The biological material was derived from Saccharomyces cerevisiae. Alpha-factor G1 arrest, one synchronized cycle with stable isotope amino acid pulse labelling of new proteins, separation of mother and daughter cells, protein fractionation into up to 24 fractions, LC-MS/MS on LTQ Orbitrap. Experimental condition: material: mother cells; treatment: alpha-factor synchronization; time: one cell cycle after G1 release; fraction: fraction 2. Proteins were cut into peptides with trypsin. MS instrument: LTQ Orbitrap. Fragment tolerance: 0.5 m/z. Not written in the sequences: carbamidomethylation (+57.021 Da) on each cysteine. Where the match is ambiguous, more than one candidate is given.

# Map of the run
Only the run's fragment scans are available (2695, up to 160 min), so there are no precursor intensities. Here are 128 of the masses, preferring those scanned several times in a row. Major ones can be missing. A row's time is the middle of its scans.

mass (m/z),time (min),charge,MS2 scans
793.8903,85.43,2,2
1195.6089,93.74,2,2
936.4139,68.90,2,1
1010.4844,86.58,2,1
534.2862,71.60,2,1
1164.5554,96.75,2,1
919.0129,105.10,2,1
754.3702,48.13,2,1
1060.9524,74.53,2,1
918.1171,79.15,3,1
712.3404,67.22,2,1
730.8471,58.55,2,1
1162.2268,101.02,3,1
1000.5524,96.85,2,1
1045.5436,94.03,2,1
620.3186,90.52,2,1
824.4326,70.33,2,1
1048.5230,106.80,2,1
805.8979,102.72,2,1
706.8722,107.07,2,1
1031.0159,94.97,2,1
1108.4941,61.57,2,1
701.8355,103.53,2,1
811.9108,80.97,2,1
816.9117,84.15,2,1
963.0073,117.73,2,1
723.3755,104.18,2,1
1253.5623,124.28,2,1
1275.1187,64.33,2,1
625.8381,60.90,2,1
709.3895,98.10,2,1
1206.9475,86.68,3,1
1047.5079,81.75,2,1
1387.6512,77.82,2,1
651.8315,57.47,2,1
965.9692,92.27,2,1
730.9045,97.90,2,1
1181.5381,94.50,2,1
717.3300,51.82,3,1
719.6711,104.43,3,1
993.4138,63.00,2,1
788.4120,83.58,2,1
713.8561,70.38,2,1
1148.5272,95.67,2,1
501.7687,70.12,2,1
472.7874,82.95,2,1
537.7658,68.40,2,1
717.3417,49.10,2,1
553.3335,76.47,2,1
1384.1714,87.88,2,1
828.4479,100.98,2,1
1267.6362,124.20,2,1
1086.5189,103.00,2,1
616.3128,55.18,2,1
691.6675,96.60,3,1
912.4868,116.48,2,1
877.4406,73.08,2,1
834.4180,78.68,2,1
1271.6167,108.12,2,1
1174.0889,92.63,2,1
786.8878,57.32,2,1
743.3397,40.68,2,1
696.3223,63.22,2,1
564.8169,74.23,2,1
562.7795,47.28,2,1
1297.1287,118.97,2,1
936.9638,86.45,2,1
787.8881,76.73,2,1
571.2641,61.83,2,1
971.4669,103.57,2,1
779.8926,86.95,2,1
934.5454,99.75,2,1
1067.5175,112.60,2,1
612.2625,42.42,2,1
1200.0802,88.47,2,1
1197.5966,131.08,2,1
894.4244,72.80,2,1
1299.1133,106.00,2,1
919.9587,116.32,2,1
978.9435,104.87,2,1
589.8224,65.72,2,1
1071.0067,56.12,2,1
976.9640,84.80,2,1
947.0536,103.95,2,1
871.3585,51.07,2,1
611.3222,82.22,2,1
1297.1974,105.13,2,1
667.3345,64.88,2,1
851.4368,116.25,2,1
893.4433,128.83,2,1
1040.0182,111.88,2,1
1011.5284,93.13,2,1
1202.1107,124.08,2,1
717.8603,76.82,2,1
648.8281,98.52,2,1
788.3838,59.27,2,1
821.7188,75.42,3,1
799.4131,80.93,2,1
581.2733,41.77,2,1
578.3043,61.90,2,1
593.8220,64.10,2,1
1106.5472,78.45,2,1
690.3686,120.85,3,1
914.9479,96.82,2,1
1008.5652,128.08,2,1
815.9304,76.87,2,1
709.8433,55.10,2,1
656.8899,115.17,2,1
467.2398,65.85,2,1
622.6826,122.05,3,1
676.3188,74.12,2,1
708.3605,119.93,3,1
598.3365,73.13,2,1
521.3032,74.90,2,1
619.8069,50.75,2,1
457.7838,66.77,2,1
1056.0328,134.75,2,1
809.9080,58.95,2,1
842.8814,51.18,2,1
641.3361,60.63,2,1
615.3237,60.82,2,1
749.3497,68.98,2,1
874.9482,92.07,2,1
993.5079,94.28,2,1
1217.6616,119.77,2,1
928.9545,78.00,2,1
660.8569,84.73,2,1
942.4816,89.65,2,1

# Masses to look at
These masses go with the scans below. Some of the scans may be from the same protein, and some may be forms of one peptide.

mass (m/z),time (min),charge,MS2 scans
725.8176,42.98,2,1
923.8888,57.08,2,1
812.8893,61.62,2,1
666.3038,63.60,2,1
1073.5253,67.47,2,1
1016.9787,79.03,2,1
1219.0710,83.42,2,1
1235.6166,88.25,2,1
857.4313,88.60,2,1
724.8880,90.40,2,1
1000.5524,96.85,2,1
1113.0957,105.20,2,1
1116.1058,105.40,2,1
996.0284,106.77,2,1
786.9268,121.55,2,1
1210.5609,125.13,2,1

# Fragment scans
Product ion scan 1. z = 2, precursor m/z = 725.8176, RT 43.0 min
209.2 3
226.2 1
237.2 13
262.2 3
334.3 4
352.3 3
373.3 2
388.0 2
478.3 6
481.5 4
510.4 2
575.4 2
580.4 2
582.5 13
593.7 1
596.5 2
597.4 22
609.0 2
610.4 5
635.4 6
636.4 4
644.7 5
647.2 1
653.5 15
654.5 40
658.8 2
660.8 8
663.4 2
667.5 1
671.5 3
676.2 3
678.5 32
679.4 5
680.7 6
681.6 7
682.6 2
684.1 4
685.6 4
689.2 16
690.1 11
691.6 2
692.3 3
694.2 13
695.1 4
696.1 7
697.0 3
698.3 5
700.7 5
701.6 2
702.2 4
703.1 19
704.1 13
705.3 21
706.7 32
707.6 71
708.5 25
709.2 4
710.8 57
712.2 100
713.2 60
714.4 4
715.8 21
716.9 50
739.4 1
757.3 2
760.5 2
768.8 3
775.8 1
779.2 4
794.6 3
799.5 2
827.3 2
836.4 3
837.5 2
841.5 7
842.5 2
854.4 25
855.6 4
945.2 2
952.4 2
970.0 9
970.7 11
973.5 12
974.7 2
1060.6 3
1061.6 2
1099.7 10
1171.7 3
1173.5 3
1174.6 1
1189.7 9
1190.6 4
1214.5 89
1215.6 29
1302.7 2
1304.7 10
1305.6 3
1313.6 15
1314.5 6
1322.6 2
Identified fragments:
  1214.5 y10
  716.9 precursor-H2O++
  1215.6 y10 isotope
  854.4 b7
  597.4 y5
  1313.6 y11
  237.2 b2
  1099.7 y9
  841.5 y7
  1314.5 y11 isotope
  610.4 b5
  334.3 b3-H2O
  855.6 b7 isotope
  209.2 a2
  836.4 b7-H2O
  352.3 b3
  842.5 y7 isotope
  837.5 b7-H2O isotope
  739.4 b6
Call: HVDEEEDLSEDK(+6.02)
How sure: firm
Alternatives: none close
From: Chromatin structure-remodeling complex subunit RSC7 (NPL6, P32832)

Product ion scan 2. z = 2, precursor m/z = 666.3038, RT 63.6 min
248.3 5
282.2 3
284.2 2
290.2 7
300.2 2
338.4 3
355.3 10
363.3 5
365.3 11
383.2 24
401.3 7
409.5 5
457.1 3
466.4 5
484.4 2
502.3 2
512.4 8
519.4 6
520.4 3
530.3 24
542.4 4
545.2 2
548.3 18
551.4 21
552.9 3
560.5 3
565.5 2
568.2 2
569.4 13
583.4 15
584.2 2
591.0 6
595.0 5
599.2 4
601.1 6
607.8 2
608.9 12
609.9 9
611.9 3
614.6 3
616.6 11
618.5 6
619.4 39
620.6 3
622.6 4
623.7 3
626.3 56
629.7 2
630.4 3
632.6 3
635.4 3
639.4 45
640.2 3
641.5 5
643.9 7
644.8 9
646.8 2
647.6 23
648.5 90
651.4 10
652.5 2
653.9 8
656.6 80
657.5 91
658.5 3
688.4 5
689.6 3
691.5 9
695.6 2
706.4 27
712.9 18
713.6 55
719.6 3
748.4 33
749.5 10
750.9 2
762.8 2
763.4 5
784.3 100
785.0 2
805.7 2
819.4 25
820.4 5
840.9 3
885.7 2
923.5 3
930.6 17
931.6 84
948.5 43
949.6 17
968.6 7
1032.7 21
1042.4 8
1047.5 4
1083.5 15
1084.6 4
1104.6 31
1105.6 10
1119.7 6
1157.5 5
Identified fragments:
  784.3 y7
  657.5 precursor-H2O++
  931.6 y8
  626.3 y5
  713.6 y6
  619.4 b6
  706.4 b7
  530.3 b5-H2O
  383.2 b4-H2O
  551.4 y4-H2O or y10-H2O++
  1032.7 y9
  548.3 b5
  569.4 y4
  608.9 y11++
  401.3 b4
  1119.7 y10
  763.4 b8
  409.5 y3
  688.4 b7-H2O
  282.2 b3-H2O
  620.6 b6 isotope
  923.5 b9
  300.2 b3
Call: DPSTFASGCLDR(+6.02)
How sure: firm
Alternatives: none close
From: Coatomer subunit beta' (SEC27, P41811)

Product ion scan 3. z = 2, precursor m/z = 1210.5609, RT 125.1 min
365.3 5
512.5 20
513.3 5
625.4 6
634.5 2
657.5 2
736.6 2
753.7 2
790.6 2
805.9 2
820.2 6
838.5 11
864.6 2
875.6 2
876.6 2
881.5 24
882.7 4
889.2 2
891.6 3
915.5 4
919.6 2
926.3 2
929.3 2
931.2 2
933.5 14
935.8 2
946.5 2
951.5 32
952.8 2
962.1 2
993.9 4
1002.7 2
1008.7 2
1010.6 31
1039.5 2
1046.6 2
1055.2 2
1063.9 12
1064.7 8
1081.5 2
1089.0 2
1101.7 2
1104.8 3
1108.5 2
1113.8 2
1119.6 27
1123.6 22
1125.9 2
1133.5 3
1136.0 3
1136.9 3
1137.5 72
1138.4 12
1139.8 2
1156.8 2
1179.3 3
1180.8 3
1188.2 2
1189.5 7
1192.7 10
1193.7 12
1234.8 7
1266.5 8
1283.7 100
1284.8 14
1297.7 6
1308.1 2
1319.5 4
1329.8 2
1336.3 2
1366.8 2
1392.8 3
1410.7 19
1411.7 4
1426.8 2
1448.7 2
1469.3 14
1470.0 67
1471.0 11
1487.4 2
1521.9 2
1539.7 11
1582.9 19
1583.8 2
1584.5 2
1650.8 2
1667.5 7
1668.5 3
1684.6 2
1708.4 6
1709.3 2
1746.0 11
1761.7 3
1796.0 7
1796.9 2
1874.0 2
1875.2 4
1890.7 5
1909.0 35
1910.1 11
Identified fragments:
  1283.7 y10
  1137.5 b9
  1470.0 y11
  1909.0 b15
  951.5 b8
  1010.6 y8
  1119.6 b9-H2O
  881.5 y7
  1123.6 y9
  512.5 y4
  1582.9 y12
  1410.7 b11
  1284.8 y10 isotope
  933.5 b8-H2O
  1138.4 b9 isotope
  838.5 b7
  1539.7 b12
  1746.0 y13
  1471.0 y11 isotope
  1910.1 b15 isotope
  1796.0 b14
  625.4 y5
  820.2 b7-H2O
  1297.7 b10
  513.3 y4 isotope
  365.3 y3
  1411.7 b11 isotope
  882.7 y7 isotope
  1875.2 y14
  1392.8 b11-H2O
  753.7 y6
  736.6 y6-NH3
  1650.8 b13-NH3
  1796.9 b14 isotope
  1583.8 y12 isotope
Call: GETEEEYLWCIEQQLFAFK
How sure: firm
Alternatives: none close
From: Adenosylhomocysteinase (SAH1, P39954)

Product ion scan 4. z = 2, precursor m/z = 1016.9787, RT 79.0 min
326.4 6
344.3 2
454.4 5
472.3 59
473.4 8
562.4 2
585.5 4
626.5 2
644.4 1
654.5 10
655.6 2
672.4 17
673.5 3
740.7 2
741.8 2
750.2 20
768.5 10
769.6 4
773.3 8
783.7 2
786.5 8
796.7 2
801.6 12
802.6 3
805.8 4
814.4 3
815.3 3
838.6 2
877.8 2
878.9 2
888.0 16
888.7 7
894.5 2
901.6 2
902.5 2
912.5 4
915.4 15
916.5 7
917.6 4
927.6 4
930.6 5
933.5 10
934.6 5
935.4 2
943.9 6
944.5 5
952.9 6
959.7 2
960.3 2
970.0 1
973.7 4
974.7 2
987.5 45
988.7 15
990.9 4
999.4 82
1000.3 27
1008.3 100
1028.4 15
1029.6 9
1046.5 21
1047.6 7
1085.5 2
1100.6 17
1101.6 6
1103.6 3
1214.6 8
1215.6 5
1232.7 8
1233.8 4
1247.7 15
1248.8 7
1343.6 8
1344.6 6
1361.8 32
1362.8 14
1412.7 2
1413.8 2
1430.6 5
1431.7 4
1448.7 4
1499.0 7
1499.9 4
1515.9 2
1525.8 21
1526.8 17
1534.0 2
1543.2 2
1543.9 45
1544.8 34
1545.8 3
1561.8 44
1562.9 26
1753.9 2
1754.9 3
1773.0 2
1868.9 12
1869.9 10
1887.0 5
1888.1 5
Identified fragments:
  1008.3 precursor-H2O++
  472.3 y4
  987.5 y9
  1561.8 b13
  1361.8 y12
  1562.9 b13 isotope
  1046.5 b8
  750.2 y13++
  672.4 b5 or y6
  1100.6 y10
  888.0 y15++
  988.7 y9 isotope
  915.4 b7-H2O
  1028.4 b8-H2O
  1247.7 y11
  1362.8 y12 isotope
  801.6 y7
  1868.9 b16-H2O
  933.5 b7
  654.5 y6-H2O
  768.5 b6-H2O
  1029.6 b8-H2O isotope
  473.4 y4 isotope
  1343.6 b11-H2O
  1232.7 b10
  786.5 b6
  1214.6 b10-H2O
  1248.8 y11 isotope
  1047.6 b8 isotope
  1101.6 y10 isotope
  1430.6 b12-H2O
  454.4 y4-H2O
  934.6 b7 isotope
  930.6 y8
  1233.8 b10 isotope
  769.6 b6-H2O isotope
  585.5 y5
  1448.7 b12
  912.5 y8-H2O
  1103.6 b9
  802.6 y7 isotope
  814.4 y14++
  1754.9 b15-NH3
  655.6 y6-H2O isotope
  1085.5 b9-H2O
  1753.9 b15-H2O
Call: EEFEHNFIGEESLPLDK
How sure: firm
Alternatives: none close
From: Glycylpeptide N-tetradecanoyltransferase (NMT1, P14743)

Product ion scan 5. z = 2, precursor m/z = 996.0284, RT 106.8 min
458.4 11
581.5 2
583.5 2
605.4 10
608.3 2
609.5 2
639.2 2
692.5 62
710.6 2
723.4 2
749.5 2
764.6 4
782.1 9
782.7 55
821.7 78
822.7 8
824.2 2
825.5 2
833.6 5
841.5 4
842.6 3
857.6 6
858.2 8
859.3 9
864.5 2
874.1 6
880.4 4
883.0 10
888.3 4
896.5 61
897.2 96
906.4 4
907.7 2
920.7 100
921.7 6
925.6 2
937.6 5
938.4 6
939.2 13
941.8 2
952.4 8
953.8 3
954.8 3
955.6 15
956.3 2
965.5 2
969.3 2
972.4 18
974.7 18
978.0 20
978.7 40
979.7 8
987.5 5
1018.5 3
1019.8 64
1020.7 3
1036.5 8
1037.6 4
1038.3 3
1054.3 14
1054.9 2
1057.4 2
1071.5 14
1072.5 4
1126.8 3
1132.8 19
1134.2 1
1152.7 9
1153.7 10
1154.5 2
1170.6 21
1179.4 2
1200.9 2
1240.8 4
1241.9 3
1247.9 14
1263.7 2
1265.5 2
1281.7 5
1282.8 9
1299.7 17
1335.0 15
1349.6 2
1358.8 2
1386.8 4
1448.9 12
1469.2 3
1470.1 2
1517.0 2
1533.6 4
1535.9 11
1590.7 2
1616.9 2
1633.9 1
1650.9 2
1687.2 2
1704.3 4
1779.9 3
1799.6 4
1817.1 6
Identified fragments:
  920.7 y8
  821.7 y7
  1019.8 y9
  692.5 y6
  1170.6 b11
  1132.8 y10
  972.4 b9
  1299.7 b12
  955.6 b9-NH3
  1335.0 y12
  1071.5 b10
  1247.9 y11
  1448.9 y13
  1535.9 y14
  458.4 y4
  1153.7 b11-NH3
  883.0 y16++
  605.4 y5
  1152.7 b11-H2O
  1282.8 b12-NH3
  859.3 b8
  822.7 y7 isotope
  921.7 y8 isotope
  1817.1 b17
  1281.7 b12-H2O
  1072.5 b10 isotope
  1386.8 b13
  841.5 b8-H2O
  1020.7 y9 isotope
  1650.9 y15
  1154.5 b11-NH3 isotope
Call: LLNDSNSDIVVESFGLLR
How sure: firm
Alternatives: none close
From: Synchronized import protein 1 (SYO1, Q07395)

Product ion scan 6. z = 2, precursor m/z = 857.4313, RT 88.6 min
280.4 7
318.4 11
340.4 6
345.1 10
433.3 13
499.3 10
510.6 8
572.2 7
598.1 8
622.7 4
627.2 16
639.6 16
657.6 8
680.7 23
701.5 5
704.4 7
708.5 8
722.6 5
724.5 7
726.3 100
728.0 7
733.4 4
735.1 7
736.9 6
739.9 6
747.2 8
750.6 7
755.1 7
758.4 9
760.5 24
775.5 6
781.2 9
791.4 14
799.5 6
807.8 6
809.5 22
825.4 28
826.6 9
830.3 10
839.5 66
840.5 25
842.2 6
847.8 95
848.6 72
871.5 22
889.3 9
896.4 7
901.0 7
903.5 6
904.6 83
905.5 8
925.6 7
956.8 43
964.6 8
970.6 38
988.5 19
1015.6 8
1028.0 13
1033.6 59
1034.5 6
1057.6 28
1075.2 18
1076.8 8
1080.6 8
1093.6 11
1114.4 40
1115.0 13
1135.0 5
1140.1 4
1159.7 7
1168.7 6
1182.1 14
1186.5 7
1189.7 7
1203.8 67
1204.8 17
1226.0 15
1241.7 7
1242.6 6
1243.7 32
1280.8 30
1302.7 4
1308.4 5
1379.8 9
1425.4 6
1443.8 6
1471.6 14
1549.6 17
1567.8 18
Identified fragments:
  726.3 y7
  956.8 y9
  1114.4 y11
  970.6 b9-H2O
  1243.7 y12
  1057.6 y10
  825.4 y8
  871.5 b8-H2O
  988.5 b9
  1471.6 y14
  758.4 b7
  889.3 b8
  708.5 y7-H2O
  1189.7 b11
  572.2 a5
  340.4 b3-H2O
  1302.7 b12
Call: IEDIEGTMVSNLAGMK(+6.02)
How sure: firm
Alternatives: none close
From: Glucose-6-phosphate 1-epimerase (YMR099C, Q03161)

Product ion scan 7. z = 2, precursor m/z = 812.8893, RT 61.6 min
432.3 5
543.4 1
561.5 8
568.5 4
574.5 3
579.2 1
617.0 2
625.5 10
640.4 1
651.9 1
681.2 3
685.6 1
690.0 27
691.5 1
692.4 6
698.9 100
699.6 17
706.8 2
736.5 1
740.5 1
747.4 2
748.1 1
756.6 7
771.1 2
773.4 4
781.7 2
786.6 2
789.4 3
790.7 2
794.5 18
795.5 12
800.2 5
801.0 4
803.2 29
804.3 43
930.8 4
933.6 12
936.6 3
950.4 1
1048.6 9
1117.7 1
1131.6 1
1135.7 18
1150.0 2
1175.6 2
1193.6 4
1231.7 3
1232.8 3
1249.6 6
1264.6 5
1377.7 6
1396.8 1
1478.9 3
Identified fragments:
  698.9 y12++
  804.3 precursor-H2O++
  1135.7 y10
  933.6 y8
  625.5 y11++
  1048.6 y9
  561.5 y5
  756.6 y13++
  1377.7 b12
  1249.6 y11
  692.4 b6
  432.3 y4
  1264.6 b11
  1193.6 b10
  568.5 y10++
  789.4 b7-H2O
  1231.7 y11-H2O
  936.6 b8
  1478.9 b13
  1232.8 y11-H2O isotope
  1175.6 b10-H2O
Call: LDFNSDDEKEALTK
How sure: firm
Alternatives: none close
From: ATP-dependent RNA helicase DOB1 (MTR4, P47047)

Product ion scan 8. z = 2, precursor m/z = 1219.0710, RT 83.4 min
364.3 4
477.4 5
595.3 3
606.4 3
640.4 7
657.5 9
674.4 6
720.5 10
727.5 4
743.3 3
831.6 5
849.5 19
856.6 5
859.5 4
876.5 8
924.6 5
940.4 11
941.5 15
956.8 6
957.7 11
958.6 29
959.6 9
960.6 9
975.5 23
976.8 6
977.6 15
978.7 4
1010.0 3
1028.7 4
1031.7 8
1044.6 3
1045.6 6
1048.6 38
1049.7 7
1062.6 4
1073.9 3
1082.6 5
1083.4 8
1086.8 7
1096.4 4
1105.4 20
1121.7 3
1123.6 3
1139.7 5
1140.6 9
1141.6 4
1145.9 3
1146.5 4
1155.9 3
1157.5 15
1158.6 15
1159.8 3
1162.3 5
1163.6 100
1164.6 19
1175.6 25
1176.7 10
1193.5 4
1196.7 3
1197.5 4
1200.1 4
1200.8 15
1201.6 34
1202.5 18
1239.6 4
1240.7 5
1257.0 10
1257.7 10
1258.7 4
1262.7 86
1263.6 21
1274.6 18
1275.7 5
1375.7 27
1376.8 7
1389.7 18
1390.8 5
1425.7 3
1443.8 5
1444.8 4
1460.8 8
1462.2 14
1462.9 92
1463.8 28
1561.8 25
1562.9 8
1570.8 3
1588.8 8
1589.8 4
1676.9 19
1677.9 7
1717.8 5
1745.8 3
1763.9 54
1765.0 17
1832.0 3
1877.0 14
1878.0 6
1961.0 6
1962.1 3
Identified fragments:
  1163.6 y10
  1462.9 y13
  1262.7 y11
  1763.9 y16
  1048.6 y9
  958.6 b9-NH3
  1463.8 y13 isotope
  1375.7 y12
  1561.8 y14
  1175.6 b11
  975.5 b9
  1263.6 y11 isotope
  1105.4 y20++
  849.5 y7
  1676.9 y15
  1164.6 y10 isotope
  1389.7 b13
  1274.6 b12
  1765.0 y16 isotope
  1158.6 b11-NH3
  977.6 y8
  1877.0 y17
  1257.7 b12-NH3
  720.5 y6
  1176.7 b11 isotope
  959.6 b9-NH3 isotope
  876.5 b8
  1460.8 b14
  1562.9 y14 isotope
  1588.8 b15
  1376.8 y12 isotope
  1677.9 y15 isotope
  1049.7 y9 isotope
  674.4 b6
  1045.6 b10-NH3
  1961.0 b18
  1878.0 y17 isotope
  1162.3 y21++
  1717.8 b16
  1390.8 b13 isotope
  477.4 y4
  1443.8 b14-NH3
  1275.7 b12 isotope
  1258.7 b12-NH3 isotope
  364.3 y3
  1062.6 b10
  1589.8 b15 isotope
  1146.5 y10-NH3
  859.5 b8-NH3
  978.7 y8 isotope
  606.4 y5
  1570.8 b15-H2O
  1044.6 b10-H2O
  1832.0 b17
  1745.8 y16-H2O
  1962.1 b18 isotope
Call: NNFGQISDVSIVDAQENEICGK
How sure: firm
Alternatives: none close
From: Probable proline--tRNA ligase, mitochondrial (AIM10, P39965)

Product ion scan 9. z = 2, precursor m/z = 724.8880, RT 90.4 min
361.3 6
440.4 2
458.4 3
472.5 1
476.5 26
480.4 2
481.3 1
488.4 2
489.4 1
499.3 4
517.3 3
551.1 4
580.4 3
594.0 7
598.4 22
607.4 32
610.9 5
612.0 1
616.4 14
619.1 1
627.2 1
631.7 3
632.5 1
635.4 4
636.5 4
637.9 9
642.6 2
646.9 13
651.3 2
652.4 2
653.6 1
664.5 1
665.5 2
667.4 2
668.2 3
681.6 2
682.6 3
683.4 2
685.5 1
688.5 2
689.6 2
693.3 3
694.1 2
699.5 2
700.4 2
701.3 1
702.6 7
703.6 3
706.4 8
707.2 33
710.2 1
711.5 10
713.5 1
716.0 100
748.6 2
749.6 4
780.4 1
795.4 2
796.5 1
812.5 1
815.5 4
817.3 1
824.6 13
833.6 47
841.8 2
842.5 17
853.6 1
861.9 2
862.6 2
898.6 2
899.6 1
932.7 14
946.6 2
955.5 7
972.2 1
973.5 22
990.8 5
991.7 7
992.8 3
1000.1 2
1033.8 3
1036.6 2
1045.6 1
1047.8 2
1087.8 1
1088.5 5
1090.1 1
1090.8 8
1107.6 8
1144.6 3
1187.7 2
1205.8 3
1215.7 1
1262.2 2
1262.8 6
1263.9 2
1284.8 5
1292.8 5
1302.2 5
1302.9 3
Identified fragments:
  716.0 precursor-H2O++
  833.6 y7
  607.4 y5
  476.5 y4
  973.5 b10
  598.4 b7-H2O
  842.5 b9
  932.7 y8
  616.4 b7
  646.9 y12++
  824.6 b9-H2O
  711.5 b8-H2O
  637.9 y12-H2O++
  1090.8 y10
  955.5 b10-H2O
  702.6 y6-H2O
  361.3 y3
  1284.8 b13-H2O
  1292.8 y12
  1088.5 b11
  499.3 b6-H2O
  815.5 y7-H2O
  517.3 b6
  1033.8 y9
  1205.8 y11
  1302.9 b13
Call: GVSDGTVLIMDTLK
How sure: firm
Alternatives: none close
From: Protoporphyrinogen oxidase (HEM14, P40012)

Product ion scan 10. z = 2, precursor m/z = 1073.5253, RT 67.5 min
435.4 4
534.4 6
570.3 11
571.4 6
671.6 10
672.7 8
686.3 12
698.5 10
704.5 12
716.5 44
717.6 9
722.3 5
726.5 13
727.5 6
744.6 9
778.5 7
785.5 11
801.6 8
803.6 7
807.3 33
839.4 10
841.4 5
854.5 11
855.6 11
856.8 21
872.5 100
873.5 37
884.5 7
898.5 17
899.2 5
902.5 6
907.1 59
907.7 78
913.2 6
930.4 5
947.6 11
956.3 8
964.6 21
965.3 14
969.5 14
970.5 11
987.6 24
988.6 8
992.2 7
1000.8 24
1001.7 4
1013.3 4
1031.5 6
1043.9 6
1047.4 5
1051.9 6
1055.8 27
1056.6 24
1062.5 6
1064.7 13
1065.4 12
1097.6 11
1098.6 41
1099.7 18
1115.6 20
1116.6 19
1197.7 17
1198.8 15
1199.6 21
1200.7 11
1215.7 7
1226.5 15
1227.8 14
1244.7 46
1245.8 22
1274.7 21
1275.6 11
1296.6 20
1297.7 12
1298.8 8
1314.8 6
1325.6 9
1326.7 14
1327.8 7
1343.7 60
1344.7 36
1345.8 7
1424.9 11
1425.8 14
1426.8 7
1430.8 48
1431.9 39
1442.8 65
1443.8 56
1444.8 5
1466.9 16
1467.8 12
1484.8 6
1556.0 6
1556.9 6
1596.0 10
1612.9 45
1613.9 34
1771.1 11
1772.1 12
Identified fragments:
  872.5 y8
  1442.8 y13
  1343.7 y12
  907.1 y17++
  1443.8 y13 isotope
  1430.8 b13
  1244.7 y11
  1612.9 y15
  716.5 y7
  1098.6 y10-NH3
  1431.9 b13 isotope
  873.5 y8 isotope
  1344.7 y12 isotope
  1613.9 y15 isotope
  807.3 y15++
  987.6 y9
  1245.8 y11 isotope
  964.6 y18++
  1274.7 b12
  1115.6 y10
  1099.7 y10-NH3 isotope
  1326.7 y12-NH3
  969.5 y9-H2O
  1425.8 y13-NH3
  1064.7 precursor-H2O++
  1772.1 b17 isotope
  704.5 b7
  785.5 b8-H2O
  855.6 y8-NH3
  1771.1 b17
  1275.6 b12 isotope
  1097.6 y10-H2O
  854.5 y8-H2O
  698.5 y7-H2O
  717.6 y7 isotope
  988.6 y9 isotope
  803.6 b8
  1327.8 y12-NH3 isotope
  778.5 y14++
  884.5 b9-H2O
  1426.8 y13-NH3 isotope
  902.5 b9
  1031.5 b10
  1556.0 y14
  534.4 b5
  435.4 b4
Call: FADTVGIVVEQDRPGGENDK
How sure: firm
Alternatives: none close
From: 3-hydroxyanthranilate 3,4-dioxygenase (BNA1, P47096)

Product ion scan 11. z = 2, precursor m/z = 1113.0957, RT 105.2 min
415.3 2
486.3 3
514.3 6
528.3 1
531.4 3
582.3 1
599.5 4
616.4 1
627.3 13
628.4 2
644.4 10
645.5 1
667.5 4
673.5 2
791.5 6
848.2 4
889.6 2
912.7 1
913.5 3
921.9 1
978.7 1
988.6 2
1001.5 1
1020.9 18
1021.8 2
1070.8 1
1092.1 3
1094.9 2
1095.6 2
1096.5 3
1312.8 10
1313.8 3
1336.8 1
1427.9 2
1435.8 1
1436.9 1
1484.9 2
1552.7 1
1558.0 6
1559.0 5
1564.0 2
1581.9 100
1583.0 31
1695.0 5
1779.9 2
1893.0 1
Identified fragments:
  1581.9 y15
  1583.0 y15 isotope
  627.3 b6-NH3
  1312.8 y12
  644.4 b6
  791.5 y15++
  514.3 b5-NH3
  1695.0 y16
  848.2 y16++
  599.5 y11-H2O++
  913.5 b9
  531.4 b5
  1313.8 y12 isotope
  889.6 y8
  628.4 b6-NH3 isotope
  1427.9 y13
  988.6 y9
  673.5 y6
  645.5 b6 isotope
  1336.8 b13
Call: GVINFIPGDPVQVTDQVLADK
How sure: firm
Alternatives: none close
From: Delta-1-pyrroline-5-carboxylate dehydrogenase, mitochondrial (PUT2, P07275)

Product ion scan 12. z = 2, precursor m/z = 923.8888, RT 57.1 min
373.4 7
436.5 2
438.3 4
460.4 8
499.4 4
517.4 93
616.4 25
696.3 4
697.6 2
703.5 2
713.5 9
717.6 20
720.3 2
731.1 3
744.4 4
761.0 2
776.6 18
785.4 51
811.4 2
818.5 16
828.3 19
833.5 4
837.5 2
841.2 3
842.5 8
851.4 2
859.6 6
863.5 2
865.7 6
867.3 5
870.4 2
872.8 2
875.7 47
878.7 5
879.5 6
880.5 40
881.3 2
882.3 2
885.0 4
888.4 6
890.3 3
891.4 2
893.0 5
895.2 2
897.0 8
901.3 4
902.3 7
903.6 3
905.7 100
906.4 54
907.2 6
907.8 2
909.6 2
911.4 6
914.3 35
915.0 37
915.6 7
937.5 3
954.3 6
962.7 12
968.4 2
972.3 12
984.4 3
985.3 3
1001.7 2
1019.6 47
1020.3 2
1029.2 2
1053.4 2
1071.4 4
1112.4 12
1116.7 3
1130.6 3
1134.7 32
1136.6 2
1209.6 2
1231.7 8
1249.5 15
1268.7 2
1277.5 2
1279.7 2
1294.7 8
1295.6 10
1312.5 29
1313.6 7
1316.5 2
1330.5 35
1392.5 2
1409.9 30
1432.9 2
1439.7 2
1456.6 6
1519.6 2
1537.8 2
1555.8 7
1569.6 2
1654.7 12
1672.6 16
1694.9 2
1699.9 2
Identified fragments:
  517.4 y5
  785.4 y15++
  875.7 y9
  1019.6 y11
  915.0 precursor-H2O++
  1330.5 b12
  1134.7 y12
  1409.9 y14
  1312.5 b12-H2O
  616.4 y6
  717.6 y7
  828.3 b6
  776.6 y15-H2O++
  818.5 y8
  1672.6 b16
  1249.5 y13
  962.7 y10
  1112.4 b10-H2O
  1654.7 b16-H2O
  972.3 b8
  842.5 y16++
  1231.7 y13-H2O
  460.4 y4
  373.4 y3
  954.3 b8-H2O
  1456.6 b14-H2O
  867.3 b7-H2O
  499.4 y5-H2O
  696.3 b5-NH3
  1116.7 y12-H2O
  1029.2 b9
Call: YNCCDDGSGTTVGSVVR
How sure: firm
Alternatives: none close
From: Cleavage factor two protein 2 (CFT2, Q12102)

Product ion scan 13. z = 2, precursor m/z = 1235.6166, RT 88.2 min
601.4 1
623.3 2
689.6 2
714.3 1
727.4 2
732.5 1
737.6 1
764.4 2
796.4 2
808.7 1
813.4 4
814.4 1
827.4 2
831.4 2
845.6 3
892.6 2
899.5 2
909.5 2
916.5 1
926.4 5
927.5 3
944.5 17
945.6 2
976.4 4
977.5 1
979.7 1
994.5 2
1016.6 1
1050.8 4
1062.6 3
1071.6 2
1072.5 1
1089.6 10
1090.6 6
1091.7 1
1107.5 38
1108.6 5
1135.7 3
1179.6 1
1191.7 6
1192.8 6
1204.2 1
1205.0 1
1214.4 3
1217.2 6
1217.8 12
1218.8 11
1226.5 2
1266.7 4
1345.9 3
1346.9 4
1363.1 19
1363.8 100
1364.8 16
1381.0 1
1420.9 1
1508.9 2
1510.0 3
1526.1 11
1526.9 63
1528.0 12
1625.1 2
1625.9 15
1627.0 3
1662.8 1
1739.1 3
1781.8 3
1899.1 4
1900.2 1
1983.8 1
Identified fragments:
  1363.8 y12
  1526.9 y13
  1107.5 b9
  944.5 b8
  1364.8 y12 isotope
  1625.9 y14
  1528.0 y13 isotope
  1089.6 b9-H2O
  926.4 b8-H2O
  1108.6 b9 isotope
  1899.1 y16
  1346.9 y12-NH3
  813.4 y14++
  1050.8 y9
  1266.7 y11
  1627.0 y14 isotope
  845.6 b7
  1135.7 y19++
  1510.0 y13-NH3
  1739.1 y15
  1345.9 y12-H2O
  1062.6 y18-H2O++
  1508.9 y13-H2O
  945.6 b8 isotope
  1900.2 y16 isotope
Call: ISQQDCIVYPSENQLSDIINK(+6.02)
How sure: firm
Alternatives: none close
From: Transaminated amino acid decarboxylase (ARO10, Q06408)

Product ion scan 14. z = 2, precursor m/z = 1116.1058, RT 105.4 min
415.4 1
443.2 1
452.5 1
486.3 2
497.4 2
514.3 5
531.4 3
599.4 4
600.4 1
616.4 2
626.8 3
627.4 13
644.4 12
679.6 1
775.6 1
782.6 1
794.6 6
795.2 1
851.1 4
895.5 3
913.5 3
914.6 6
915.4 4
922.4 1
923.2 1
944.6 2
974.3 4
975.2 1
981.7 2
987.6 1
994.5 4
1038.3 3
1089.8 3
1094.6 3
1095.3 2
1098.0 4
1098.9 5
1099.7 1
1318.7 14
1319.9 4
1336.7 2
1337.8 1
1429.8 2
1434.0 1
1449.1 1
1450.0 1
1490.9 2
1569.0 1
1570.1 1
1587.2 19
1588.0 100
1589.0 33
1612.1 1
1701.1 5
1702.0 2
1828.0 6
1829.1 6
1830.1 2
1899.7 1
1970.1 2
Relative to scan 11, the neutral mass is about 6.02 Da heavier. Recurring here: scan 11's b5, b6 and b9. Shifted by that mass, divided by the ion's charge: that scan's y9 to 994.5, y12 to 1318.7, y15 to 1588.0, y16 to 1701.1, y16++ to 851.1.
Identified fragments:
  1588.0 y15
  1589.0 y15 isotope
  1318.7 y12
  627.4 b6-NH3
  644.4 b6
  794.6 y7
  1701.1 y16
  514.3 b5-NH3
  851.1 y16++
  994.5 y9
  531.4 b5
  913.5 b9
  1038.3 y19++
  1702.0 y16 isotope
  981.7 y18++
Call: GVINFIPGDPVQVTDQVLADK(+6.02)
How sure: firm
Alternatives: none close
From: Delta-1-pyrroline-5-carboxylate dehydrogenase, mitochondrial (PUT2, P07275)

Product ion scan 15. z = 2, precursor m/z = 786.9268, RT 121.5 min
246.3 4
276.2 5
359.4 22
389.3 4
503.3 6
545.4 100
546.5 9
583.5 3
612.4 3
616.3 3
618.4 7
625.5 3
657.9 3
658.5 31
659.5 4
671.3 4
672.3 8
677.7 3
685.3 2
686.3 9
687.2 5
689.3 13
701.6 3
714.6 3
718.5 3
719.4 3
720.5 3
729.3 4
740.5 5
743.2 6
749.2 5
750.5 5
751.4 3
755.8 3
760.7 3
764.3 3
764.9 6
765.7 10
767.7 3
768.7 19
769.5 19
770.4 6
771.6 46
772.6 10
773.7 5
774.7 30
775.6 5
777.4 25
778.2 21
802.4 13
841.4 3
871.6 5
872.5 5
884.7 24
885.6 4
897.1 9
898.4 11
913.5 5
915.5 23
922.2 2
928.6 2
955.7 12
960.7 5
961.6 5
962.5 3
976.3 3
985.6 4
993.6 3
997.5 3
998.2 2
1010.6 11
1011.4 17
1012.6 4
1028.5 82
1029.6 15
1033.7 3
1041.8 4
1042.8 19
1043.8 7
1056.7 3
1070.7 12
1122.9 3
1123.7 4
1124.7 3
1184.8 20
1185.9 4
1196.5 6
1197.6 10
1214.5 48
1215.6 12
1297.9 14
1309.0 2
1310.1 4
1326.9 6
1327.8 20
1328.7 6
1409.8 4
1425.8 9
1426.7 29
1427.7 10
Identified fragments:
  545.4 y4
  1028.5 b9
  1214.5 b10
  771.6 y6
  658.5 y5
  1426.7 b12
  884.7 y7
  915.5 b8
  359.4 y3
  1327.8 b11
  1184.8 y10
  1029.6 b9 isotope
  1297.9 y11
  689.3 b6
  802.4 b7
  1215.6 b10 isotope
  1070.7 y9
  955.7 y8
  1010.6 b9-H2O
  898.4 b8-NH3
  772.6 y6 isotope
  1197.6 b10-NH3
  1427.7 b12 isotope
  546.5 y4 isotope
  672.3 b6-NH3
  618.4 b5
  1328.7 b11 isotope
  503.3 b4
  276.2 b2
  1185.9 y10 isotope
  671.3 b6-H2O
  389.3 b3
  1409.8 b12-NH3
  246.3 y2
  659.5 y5 isotope
  885.6 y7 isotope
Call: DCLNDALLLWIVK
How sure: firm
Alternatives: none close
From: Protein-lysine N-methyltransferase EFM1 (EFM1, P38732)

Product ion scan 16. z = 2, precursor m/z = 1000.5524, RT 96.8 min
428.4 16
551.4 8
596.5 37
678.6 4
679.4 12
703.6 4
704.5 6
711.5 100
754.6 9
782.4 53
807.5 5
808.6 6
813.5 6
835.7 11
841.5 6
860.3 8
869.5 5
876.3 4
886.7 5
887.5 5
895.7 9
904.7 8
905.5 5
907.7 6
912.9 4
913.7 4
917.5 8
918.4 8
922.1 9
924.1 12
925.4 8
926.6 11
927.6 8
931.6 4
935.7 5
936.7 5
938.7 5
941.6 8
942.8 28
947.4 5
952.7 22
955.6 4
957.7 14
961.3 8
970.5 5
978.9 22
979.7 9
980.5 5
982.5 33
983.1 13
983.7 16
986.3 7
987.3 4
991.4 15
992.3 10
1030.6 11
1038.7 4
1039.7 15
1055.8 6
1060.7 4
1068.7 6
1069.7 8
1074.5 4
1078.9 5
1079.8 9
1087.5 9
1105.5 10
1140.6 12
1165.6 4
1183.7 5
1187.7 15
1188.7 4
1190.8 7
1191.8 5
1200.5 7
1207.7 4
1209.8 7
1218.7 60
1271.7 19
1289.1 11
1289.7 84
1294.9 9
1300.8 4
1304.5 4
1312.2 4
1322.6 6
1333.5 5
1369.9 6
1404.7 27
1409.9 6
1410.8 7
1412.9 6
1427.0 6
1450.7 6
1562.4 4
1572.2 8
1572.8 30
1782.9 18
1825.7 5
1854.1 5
Identified fragments:
  711.5 y7
  1289.7 b12
  1218.7 b11
  782.4 y8
  596.5 y6
  1572.8 b15
  1404.7 b13
  952.7 y10
  1271.7 b12-H2O
  1782.9 b17
  428.4 y4
  991.4 precursor-H2O++
  1039.7 y11
  1140.6 y12
  1030.6 b9-H2O
  1105.5 b10
  1087.5 b10-H2O
  895.7 y9
  961.3 b8
  886.7 y17++
  1854.1 b18
  703.6 a6
Call: IDYILLETSGIADPAPIAK
How sure: firm
Alternatives: none close
From: Zinc-regulated GTPase metalloprotein activator 1 (ZNG1, P53729)

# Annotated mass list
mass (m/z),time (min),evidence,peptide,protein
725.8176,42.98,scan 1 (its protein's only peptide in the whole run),HVDEEEDLSEDK(+6.02),NPL6 (rests on one peptide)
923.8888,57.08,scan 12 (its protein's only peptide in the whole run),YNCCDDGSGTTVGSVVR,CFT2 (rests on one peptide)
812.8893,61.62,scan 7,LDFNSDDEKEALTK,MTR4
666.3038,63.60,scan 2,DPSTFASGCLDR(+6.02),SEC27
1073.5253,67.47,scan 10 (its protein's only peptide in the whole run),FADTVGIVVEQDRPGGENDK,BNA1 (rests on one peptide)
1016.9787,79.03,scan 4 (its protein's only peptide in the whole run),EEFEHNFIGEESLPLDK,NMT1 (rests on one peptide)
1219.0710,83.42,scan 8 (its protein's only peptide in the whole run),NNFGQISDVSIVDAQENEICGK,AIM10 (rests on one peptide)
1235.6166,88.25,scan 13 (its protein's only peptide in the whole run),ISQQDCIVYPSENQLSDIINK(+6.02),ARO10 (rests on one peptide)
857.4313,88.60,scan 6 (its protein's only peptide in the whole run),IEDIEGTMVSNLAGMK(+6.02),YMR099C (rests on one peptide)
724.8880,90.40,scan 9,GVSDGTVLIMDTLK,HEM14
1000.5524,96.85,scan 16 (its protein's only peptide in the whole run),IDYILLETSGIADPAPIAK,ZNG1 (rests on one peptide)
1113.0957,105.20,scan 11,GVINFIPGDPVQVTDQVLADK,PUT2
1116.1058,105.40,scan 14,GVINFIPGDPVQVTDQVLADK(+6.02),PUT2
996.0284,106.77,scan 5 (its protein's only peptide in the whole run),LLNDSNSDIVVESFGLLR,SYO1 (rests on one peptide)
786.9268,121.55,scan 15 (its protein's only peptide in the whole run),DCLNDALLLWIVK,EFM1 (rests on one peptide)
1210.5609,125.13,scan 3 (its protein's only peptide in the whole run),GETEEEYLWCIEQQLFAFK,SAH1 (rests on one peptide)